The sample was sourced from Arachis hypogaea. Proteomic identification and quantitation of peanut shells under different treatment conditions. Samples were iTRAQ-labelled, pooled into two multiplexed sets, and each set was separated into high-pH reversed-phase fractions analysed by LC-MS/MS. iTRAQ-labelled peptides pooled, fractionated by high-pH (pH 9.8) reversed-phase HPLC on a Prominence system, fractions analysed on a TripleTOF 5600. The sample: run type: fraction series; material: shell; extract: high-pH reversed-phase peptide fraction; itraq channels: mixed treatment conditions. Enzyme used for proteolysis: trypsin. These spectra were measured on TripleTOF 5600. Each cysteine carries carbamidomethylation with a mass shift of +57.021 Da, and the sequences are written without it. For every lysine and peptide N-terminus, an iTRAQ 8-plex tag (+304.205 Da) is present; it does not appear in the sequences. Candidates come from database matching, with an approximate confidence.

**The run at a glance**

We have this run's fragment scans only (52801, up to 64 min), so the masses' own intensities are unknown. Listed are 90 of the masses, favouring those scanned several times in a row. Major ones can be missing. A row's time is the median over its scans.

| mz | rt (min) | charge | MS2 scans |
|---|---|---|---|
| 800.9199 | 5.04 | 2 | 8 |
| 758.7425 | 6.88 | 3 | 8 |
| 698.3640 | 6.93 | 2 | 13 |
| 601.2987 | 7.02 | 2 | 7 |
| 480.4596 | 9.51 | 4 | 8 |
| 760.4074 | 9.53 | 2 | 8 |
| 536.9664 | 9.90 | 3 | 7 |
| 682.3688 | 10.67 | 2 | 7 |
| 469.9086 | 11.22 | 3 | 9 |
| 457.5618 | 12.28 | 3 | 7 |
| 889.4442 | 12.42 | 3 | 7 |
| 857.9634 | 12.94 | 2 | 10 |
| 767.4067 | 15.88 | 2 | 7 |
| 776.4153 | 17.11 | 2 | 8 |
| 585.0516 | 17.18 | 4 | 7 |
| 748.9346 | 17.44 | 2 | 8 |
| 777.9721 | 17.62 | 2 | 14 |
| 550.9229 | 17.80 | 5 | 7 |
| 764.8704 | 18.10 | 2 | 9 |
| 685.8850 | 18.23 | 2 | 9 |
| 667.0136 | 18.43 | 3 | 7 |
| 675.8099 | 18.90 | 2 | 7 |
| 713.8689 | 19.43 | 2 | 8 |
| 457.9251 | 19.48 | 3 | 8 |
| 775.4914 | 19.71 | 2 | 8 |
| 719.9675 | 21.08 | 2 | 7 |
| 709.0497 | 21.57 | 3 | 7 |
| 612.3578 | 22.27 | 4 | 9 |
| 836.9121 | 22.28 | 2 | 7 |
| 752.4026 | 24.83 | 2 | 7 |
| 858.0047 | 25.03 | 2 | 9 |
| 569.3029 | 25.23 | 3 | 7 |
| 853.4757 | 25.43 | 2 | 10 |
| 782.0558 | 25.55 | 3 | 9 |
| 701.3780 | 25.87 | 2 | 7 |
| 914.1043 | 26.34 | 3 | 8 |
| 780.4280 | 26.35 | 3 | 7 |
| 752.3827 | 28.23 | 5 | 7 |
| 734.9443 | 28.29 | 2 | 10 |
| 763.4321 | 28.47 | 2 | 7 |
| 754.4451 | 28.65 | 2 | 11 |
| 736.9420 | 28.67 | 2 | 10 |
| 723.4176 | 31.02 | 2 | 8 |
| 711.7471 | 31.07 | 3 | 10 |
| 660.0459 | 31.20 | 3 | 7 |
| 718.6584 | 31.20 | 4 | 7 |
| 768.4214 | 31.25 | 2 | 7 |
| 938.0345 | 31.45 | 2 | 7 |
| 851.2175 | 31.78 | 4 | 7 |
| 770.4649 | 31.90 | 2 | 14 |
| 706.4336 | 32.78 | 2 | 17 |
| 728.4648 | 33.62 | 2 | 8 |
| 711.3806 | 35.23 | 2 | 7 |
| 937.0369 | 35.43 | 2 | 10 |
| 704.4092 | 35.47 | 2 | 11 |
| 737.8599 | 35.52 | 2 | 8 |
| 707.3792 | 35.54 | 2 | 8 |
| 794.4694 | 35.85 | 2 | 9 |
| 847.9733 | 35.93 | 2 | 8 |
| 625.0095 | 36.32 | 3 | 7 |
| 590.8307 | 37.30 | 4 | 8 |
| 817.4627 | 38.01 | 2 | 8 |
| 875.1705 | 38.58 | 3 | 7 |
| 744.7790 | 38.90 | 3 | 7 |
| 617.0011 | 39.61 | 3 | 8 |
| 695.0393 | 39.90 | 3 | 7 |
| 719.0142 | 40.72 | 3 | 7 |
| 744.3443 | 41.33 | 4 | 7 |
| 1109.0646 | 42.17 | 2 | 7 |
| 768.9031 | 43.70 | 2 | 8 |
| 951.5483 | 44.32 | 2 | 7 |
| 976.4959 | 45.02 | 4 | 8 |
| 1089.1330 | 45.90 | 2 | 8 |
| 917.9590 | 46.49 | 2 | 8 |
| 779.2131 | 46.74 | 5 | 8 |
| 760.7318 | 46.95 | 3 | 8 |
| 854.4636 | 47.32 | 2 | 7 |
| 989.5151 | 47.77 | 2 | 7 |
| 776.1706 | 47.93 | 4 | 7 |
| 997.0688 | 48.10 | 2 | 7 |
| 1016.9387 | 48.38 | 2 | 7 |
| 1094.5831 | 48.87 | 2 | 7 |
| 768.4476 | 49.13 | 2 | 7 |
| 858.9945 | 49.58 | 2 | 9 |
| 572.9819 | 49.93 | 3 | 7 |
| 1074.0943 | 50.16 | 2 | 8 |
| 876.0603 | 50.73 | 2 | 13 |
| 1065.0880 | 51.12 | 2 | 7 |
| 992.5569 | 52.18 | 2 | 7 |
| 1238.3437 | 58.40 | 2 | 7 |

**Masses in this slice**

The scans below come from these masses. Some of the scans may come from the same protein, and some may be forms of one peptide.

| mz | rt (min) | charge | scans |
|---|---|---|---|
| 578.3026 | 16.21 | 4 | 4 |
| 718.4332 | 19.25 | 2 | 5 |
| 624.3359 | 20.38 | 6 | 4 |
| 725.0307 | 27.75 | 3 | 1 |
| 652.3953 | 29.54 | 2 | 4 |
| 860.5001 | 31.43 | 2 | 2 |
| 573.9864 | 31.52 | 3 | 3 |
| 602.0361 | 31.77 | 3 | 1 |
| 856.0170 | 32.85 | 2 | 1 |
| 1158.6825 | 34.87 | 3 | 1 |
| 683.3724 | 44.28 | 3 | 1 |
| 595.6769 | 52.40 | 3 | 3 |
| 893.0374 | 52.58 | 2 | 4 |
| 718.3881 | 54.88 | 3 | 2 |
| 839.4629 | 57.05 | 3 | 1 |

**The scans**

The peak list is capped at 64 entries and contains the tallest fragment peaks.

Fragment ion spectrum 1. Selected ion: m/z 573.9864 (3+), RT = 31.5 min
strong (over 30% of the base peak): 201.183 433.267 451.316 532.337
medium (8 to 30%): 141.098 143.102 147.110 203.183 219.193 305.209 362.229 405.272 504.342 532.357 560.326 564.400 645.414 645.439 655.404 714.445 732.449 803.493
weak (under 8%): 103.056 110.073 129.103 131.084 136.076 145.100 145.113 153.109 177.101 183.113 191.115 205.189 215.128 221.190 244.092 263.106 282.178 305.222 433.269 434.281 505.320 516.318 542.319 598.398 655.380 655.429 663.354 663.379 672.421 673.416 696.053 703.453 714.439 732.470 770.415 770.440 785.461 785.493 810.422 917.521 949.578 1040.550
Fragment ions: 451.316 is y1 +K, 598.398 is y2 +F, 655.404 is y3 +G, 770.440 is y4 +D, 917.521 is y5 +F, 433.269 is b1 +Q, 532.337 is b2 +V, 645.414 is b3 +I, 732.449 is b4 +S, 803.493 is b5 +A, 714.445 is b4-H2O, 785.493 is b5-H2O, 405.272 is a1, 504.342 is a2, 305.209 is tag ion
Sequences that fit:
  QVISAFDGFK (prob. 0.99)

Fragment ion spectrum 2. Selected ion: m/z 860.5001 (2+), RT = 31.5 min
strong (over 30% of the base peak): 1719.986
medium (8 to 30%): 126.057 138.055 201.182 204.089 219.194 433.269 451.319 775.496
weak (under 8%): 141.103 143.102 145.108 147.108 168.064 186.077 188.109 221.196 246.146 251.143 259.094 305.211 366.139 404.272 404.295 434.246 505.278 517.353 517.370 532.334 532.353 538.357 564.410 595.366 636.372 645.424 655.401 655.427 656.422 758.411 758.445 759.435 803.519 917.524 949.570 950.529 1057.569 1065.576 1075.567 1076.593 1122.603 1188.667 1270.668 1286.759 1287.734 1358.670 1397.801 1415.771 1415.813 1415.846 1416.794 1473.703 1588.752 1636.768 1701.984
The same neutral mass as scan 1, at another charge and at about the same time. Recurring here: that scan's b1, b2, b3, y1 and y3.
Fragment ions: 451.319 is y1 +K, 655.401 is y3 +GF, 1075.567 is y7, 1188.667 is y8 +I, 1287.734 is y9 +V, 433.269 is b1 +Q, 532.334 is b2 +V, 645.424 is b3 +I, 1065.576 is b7, 1122.603 is b8 +G, 1057.569 is y7-H2O, 1270.668 is y9-NH3, 1719.986 is p, 305.211 is tag ion
Sequences that fit:
  QVISAFDGFK (prob. 0.99)

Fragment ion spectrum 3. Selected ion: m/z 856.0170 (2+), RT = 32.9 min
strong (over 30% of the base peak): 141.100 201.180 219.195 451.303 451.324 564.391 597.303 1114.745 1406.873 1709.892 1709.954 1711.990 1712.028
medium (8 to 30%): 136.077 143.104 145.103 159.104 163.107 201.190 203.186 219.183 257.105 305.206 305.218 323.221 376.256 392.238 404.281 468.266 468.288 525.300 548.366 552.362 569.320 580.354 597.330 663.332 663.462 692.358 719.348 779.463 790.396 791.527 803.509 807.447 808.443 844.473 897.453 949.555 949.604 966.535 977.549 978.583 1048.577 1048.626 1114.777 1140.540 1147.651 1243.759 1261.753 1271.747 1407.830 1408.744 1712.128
Fragment ions: 451.324 is y1 +K, 564.391 is y2 +I, 663.462 is y3 +V, 791.527 is y5 +GA, 1114.745 is y8 +PIL, 1243.759 is y9 +E, 468.266 is b1 +Y, 597.330 is b2 +E, 807.447 is b4 +PI, 977.549 is b6 +LG, 1048.577 is b7 +A, 1147.651 is b8 +V, 569.320 is a2, 949.555 is a6, 136.077 is imm Y
Sequences that fit:
  YEPILGAVIK (prob. 0.99)

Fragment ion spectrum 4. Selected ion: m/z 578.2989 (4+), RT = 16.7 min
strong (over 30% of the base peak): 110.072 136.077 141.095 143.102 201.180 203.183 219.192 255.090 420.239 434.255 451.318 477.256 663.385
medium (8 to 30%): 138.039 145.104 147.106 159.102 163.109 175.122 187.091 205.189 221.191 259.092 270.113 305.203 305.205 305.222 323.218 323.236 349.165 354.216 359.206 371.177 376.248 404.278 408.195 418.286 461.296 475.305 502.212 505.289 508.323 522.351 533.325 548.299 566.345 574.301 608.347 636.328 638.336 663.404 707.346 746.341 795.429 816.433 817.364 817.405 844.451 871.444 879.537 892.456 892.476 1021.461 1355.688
Fragment ions: 451.318 is y1 +K, 566.345 is y2 +D, 420.239 is b1 +N[Deamidated], 477.256 is b2 +G
Sequences that fit:
  N[Deamidated]GPGNALTNLDSSTPDK (prob. 0.55)
  none of these (prob. 0.45)

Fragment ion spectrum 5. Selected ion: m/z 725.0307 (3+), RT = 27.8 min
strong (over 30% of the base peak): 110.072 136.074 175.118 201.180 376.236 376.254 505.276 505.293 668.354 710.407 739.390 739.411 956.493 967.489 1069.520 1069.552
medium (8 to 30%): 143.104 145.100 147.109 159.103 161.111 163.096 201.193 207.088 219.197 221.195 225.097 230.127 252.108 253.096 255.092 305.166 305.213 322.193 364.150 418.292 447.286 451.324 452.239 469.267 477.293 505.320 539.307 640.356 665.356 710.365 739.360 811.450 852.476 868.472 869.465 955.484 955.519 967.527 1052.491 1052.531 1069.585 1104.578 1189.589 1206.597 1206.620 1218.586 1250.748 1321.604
Fragment ions: 175.118 is y1 +R, 322.193 is y2 +F, 710.407 is y6, 811.450 is y7 +T, 868.472 is y8 +G, 955.484 is y9 +S, 1069.552 is y10 +N, 1206.597 is y11 +H, 1321.604 is y12 +D, 376.254 is b1 +A, 505.293 is b2 +E, 668.354 is b3 +Y, 739.390 is b4 +A, 852.476 is b5 +I, 967.489 is b6 +D, 1104.578 is b7 +H, 1218.586 is b8 +N, 305.166 is y2-NH3, 1052.531 is y10-NH3, 1189.589 is y11-NH3, 477.293 is a2, 640.356 is a3, 252.108 is int. HN, 364.150 is int. EYA, 110.072 is imm H, 136.074 is imm Y, 305.213 is tag ion
Sequences that fit:
  AEYAIDHNSGTGALFFR (prob. 0.99)

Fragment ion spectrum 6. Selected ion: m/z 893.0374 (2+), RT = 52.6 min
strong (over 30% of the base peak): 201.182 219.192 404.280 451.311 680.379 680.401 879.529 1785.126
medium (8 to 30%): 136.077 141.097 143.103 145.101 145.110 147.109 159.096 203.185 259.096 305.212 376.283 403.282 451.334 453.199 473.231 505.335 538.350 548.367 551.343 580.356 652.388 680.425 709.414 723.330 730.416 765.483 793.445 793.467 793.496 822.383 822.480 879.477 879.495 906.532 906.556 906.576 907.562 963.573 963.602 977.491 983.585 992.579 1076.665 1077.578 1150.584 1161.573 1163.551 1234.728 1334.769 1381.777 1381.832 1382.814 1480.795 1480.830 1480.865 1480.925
Fragment ions: 451.311 is y1 +K, 580.356 is y2 +E, 709.414 is y3 +E, 822.480 is y4 +I, 879.495 is y5 +G, 992.579 is y6 +L, 1234.728 is y8 +EI, 1381.777 is y9 +F, 404.280 is b1 +V, 551.343 is b2 +F, 680.401 is b3 +E, 793.467 is b4 +I, 906.556 is b5 +L, 963.573 is b6 +G, 1076.665 is b7 +I, 1334.769 is b9 +EE, 376.283 is a1, 652.388 is a3, 305.212 is tag ion
Sequences that fit:
  VFEILGIEEK (prob. 0.99)

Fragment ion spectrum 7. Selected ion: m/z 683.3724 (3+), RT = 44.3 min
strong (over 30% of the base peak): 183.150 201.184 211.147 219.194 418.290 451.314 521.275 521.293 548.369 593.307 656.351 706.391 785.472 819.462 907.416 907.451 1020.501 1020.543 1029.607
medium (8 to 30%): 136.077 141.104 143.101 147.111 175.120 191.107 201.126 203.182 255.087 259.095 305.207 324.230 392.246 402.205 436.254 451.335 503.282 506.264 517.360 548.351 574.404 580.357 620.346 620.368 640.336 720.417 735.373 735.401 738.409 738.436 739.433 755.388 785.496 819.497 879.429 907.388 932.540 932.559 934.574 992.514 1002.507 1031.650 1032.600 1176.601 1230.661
Fragment ions: 175.120 is y1 +R, 506.264 is y4 +SPF, 593.307 is y5 +S, 706.391 is y6 +I, 819.462 is y7 +I, 932.559 is y8 +I, 1029.607 is y9 +P, 392.246 is b1 +S, 521.293 is b2 +E, 620.346 is b3 +V, 735.373 is b4 +D, 503.282 is b2-H2O, 1002.507 is b7-NH3, 324.230 is int. LPI
Sequences that fit:
  SEVDNGLPIIISSPFR (prob. 0.99)

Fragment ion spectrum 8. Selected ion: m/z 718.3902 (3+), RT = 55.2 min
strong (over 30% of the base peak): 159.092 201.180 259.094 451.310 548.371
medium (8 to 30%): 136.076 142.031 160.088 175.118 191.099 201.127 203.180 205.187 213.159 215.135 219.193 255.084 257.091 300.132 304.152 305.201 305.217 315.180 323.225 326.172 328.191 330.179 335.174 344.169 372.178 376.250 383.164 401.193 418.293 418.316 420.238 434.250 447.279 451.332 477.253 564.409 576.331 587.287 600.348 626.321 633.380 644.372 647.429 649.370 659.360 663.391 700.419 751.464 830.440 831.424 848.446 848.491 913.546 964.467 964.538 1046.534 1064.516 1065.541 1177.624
Fragment ions: none
Sequences that fit: no confident match

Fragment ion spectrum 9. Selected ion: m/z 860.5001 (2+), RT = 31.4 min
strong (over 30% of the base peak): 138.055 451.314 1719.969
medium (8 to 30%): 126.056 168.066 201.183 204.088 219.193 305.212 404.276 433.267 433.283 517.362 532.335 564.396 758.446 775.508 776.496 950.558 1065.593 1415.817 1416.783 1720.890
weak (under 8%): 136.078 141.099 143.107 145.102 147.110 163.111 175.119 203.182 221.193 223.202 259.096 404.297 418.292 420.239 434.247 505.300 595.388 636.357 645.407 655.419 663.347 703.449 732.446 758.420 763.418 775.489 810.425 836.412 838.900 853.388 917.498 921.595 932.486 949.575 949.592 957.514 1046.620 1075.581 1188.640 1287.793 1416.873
Same precursor as scan 2 and at about the same time. The peaks in common include scan 2's b1, b2, b7, y1, y7 and y8.
Fragment ions: 451.314 is y1 +K, 655.419 is y3 +GF, 917.498 is y5 +FD, 1075.581 is y7 +SA, 1188.640 is y8 +I, 433.267 is b1 +Q, 532.335 is b2 +V, 645.407 is b3 +I, 732.446 is b4 +S, 950.558 is b6 +AF, 1065.593 is b7 +D, 1719.969 is p, 305.212 is tag ion
Sequences that fit:
  QVISAFDGFK (prob. 0.99)

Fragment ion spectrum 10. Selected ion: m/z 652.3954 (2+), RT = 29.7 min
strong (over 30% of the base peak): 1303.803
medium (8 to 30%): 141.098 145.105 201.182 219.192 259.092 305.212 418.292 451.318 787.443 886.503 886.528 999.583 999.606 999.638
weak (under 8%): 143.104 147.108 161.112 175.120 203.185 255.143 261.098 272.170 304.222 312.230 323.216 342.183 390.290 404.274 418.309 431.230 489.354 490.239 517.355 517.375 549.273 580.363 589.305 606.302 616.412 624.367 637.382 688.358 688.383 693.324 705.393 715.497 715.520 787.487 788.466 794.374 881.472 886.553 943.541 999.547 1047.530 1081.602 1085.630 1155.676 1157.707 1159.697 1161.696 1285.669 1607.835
Fragment ions: 175.120 is y1 +R, 272.170 is y2 +P, 490.239 is y4 +MS, 589.305 is y5 +V, 688.383 is y6 +V, 787.443 is y7 +V, 886.528 is y8 +V, 418.292 is b1 +L, 517.375 is b2 +V, 715.497 is b4 +VV, 255.143 is y2-NH3, 342.183 is y3-NH3, 1303.803 is p, 305.212 is tag ion
Sequences that fit:
  LVVVVMSPR (prob. 0.99)

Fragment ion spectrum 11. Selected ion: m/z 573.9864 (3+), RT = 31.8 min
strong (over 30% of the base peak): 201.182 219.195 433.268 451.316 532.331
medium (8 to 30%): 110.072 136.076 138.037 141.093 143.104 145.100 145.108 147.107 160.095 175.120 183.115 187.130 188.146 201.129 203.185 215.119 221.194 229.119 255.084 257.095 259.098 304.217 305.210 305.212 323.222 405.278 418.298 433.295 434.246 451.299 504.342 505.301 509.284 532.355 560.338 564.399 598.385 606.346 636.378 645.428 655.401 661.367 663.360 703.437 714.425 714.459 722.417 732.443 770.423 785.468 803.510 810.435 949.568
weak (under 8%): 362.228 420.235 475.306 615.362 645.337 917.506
Same precursor as scan 1 and at about the same time. Recurring here: that scan's b2, b3, b4, y1, y2, y3, y4 and y5.
Fragment ions: 451.316 is y1 +K, 598.385 is y2 +F, 655.401 is y3 +G, 770.423 is y4 +D, 917.506 is y5 +F, 433.268 is b1 +Q, 532.331 is b2 +V, 645.428 is b3 +I, 732.443 is b4 +S, 714.459 is b4-H2O, 785.468 is b5-H2O, 405.278 is a1, 504.342 is a2, 305.210 is tag ion
Sequences that fit:
  QVISAFDGFK (prob. 0.99)

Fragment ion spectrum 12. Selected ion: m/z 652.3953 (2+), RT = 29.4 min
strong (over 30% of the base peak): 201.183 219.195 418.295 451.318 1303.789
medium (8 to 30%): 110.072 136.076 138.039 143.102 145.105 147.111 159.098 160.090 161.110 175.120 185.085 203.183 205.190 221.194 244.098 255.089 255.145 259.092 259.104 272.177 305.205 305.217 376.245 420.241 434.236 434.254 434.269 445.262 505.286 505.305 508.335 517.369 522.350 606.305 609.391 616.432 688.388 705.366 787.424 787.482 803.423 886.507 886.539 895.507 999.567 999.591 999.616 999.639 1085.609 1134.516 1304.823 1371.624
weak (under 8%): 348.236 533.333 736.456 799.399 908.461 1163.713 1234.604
The same precursor as scan 10 and at about the same time. Shared peaks include scan 10's b1, b2, y1, y2 and y6.
Fragment ions: 175.120 is y1 +R, 272.177 is y2 +P, 688.388 is y6, 886.507 is y8 +VV, 418.295 is b1 +L, 517.369 is b2 +V, 616.432 is b3 +V, 255.145 is y2-NH3
Sequences that fit:
  LVVVVMSPR (prob. 0.90)

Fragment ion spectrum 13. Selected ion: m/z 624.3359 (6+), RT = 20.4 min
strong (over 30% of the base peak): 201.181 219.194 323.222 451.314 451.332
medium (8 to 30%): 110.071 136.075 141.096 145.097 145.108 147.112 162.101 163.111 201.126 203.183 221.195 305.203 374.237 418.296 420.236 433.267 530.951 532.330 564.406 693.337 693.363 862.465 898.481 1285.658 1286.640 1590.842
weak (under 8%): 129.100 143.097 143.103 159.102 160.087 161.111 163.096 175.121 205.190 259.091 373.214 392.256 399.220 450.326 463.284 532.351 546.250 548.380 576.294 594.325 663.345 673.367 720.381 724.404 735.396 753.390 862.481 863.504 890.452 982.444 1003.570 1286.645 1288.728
Fragment ions: none
Sequences that fit: not identified

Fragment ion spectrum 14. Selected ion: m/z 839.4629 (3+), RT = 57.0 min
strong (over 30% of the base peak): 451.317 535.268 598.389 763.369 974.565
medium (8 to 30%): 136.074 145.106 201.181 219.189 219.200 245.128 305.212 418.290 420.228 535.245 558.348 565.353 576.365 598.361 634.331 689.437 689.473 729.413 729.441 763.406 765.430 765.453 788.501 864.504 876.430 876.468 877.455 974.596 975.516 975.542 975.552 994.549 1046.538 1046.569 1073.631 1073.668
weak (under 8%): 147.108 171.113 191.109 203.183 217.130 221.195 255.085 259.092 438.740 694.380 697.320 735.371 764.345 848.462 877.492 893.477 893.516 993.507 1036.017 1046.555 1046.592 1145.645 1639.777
Fragment ions: 451.317 is y1 +K, 565.353 is y2 +N, 765.430 is y4 +AE, 864.504 is y5 +V, 418.290 is b1 +I, 576.365 is b3 +AS, 689.437 is b4 +L, 788.501 is b5 +V, 974.596 is b7 +AD, 1073.668 is b8 +V, 975.542 is y6-H2O, 763.369 is y11-NH3++, 1639.777 is y12-H2O, 558.348 is b3-H2O, 305.212 is tag ion
Sequences that fit:
  IASLVADVFSN[Deamidated]TEVAENK (prob. 0.45)
  IASLVADVFSNTEVAENK via the M+1 peak (prob. 0.45)
A deamidated peptide is hard to tell from a heavier isotope of the unmodified one.

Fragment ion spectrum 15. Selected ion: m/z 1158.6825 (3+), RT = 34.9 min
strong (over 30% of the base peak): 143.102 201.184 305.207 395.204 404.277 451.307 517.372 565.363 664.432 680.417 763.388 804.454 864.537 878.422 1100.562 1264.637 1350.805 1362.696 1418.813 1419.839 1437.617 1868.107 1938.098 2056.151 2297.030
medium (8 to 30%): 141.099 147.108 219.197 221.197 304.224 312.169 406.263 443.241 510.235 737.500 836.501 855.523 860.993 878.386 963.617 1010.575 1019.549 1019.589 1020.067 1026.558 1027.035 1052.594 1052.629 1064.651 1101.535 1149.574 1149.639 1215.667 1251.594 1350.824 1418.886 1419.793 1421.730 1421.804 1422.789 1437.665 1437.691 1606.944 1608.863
Fragment ions: 565.363 is y2 +NK, 664.432 is y3 +V, 864.537 is y5 +SI, 963.617 is y6 +V, 1064.651 is y7 +T, 1418.813 is y11, 737.500 is b1 +K, 1350.824 is b7, 804.454 is b9++ +QE, 860.993 is b10++ +L, 1868.107 is b11 +F, 2056.151 is b13 +ST, 1938.098 is b12-NH3, 1019.589 is b13-H2O++, 1020.067 is b13-NH3++
Sequences that fit:
  KGLLQSDQELFSTPGAETVSIVNK (prob. 0.90)

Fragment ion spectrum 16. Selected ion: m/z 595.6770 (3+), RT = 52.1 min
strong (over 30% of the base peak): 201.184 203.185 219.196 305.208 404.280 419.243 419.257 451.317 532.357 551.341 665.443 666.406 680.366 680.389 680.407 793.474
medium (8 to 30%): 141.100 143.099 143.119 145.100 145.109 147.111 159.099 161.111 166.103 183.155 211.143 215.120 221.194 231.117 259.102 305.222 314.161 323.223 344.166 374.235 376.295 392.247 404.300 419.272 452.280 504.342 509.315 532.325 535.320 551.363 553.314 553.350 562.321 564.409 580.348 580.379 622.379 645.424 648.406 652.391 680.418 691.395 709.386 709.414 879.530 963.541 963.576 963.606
Same neutral mass as scan 6, at another charge. The peaks in common include scan 6's b1, b3, b4, b6 and y1.
Fragment ions: 451.317 is y1 +K, 691.395 is y9++, 404.280 is b1 +V, 680.389 is b3 +FE, 793.474 is b4 +I, 963.576 is b6 +LG, 652.391 is a3
Sequences that fit:
  VFEILGIEEK (prob. 0.99)

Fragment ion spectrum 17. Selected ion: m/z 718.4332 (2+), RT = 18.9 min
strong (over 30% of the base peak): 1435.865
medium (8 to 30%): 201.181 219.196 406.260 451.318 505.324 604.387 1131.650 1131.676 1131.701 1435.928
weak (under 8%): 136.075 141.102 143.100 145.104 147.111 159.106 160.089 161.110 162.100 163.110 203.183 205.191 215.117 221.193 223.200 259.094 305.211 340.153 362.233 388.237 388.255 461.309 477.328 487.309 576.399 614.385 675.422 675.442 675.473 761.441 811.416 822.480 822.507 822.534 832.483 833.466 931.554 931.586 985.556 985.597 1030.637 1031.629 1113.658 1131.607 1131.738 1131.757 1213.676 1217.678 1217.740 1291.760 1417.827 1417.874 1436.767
Fragment ions: 451.318 is y1 +K, 614.385 is y2 +Y, 761.441 is y3 +F, 832.483 is y4 +A, 931.554 is y5 +V, 1030.637 is y6 +V, 406.260 is b1 +T, 505.324 is b2 +V, 604.387 is b3 +V, 675.442 is b4 +A, 822.507 is b5 +F, 985.556 is b6 +Y, 487.309 is b2-H2O, 477.328 is a2, 576.399 is a3, 136.075 is imm Y, 305.211 is tag ion
Sequences that fit:
  TVVAFYK (prob. 0.99)

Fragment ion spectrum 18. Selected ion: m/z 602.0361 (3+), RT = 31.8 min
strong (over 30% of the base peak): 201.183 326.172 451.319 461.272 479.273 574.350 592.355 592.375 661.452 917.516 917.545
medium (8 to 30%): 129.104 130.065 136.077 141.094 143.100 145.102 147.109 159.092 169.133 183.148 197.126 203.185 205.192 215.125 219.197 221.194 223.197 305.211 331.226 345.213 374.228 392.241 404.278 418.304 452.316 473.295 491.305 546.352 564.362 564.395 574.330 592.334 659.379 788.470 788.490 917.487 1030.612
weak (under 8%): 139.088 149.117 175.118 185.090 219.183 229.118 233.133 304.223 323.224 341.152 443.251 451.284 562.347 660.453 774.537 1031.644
Fragment ions: 451.319 is y1 +K, 564.395 is y2 +I, 661.452 is y3 +P, 331.226 is y3++, 774.537 is y4 +I, 392.241 is b1 +S, 479.273 is b2 +S, 592.355 is b3 +I, 788.490 is b5 +PV, 917.516 is b6 +E, 1030.612 is b7 +I, 461.272 is b2-H2O, 574.350 is b3-H2O, 451.284 is a2, 564.362 is a3, 169.133 is int. PV-CO, 197.126 is int. PV, 229.118 is int. VE, 305.211 is tag ion
Sequences that fit:
  SSIPVEIIPIK (prob. 0.99)

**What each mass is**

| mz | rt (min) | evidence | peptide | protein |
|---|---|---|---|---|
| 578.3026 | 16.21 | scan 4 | N[Deamidated]GPGNALTNLDSSTPDK (uncertain) | Peroxidase (A0A444ZDN9), if the peptide is right |
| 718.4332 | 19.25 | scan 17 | TVVAFYK | Uncharacterized protein (A0A444Y8H9) |
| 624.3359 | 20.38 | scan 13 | unknown | - |
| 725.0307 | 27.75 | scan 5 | AEYAIDHNSGTGALFFR | Uncharacterized protein (A0A444Y8H9) |
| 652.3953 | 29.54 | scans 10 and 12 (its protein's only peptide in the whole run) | LVVVVMSPR | Phytocyanin domain-containing protein (A0A444X5Z5) (rests on one peptide) |
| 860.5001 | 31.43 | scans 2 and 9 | QVISAFDGFK | Serpin domain-containing protein (A0A445EW59) |
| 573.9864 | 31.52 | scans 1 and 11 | QVISAFDGFK | Serpin domain-containing protein (A0A445EW59) |
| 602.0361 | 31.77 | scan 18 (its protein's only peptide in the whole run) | SSIPVEIIPIK | Protein CDI (A0A445D7E6) (rests on one peptide) |
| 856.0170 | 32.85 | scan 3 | YEPILGAVIK | CCR4-NOT transcription complex subunit (A0A445EHC9) |
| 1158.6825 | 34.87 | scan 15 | KGLLQSDQELFSTPGAETVSIVNK | Peroxidase (A0A444ZDN9) |
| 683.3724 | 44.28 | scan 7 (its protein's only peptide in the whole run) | SEVDNGLPIIISSPFR | Kunitz-type trypsin inhibitor (A0A444XDX9) (rests on one peptide) |
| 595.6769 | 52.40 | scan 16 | VFEILGIEEK | Dolichyl-diphosphooligosaccharide--protein glycosyltransferase subunit 2 (A0A445EFV7) |
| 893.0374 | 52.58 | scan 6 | VFEILGIEEK | Dolichyl-diphosphooligosaccharide--protein glycosyltransferase subunit 2 (A0A445EFV7) |
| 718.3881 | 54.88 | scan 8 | unknown | - |
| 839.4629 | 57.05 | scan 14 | IASLVADVFSN[Deamidated]TEVAENK (uncertain) | NAD(P)-binding domain-containing protein (A0A445A9P7) |

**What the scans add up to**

- Scans 5 and 17: 2 peptides of Uncharacterized protein (Ahy_B08g094224, A0A444Y8H9). These scans cover residues 400-406 and 1221-1237 of its 1308 residues.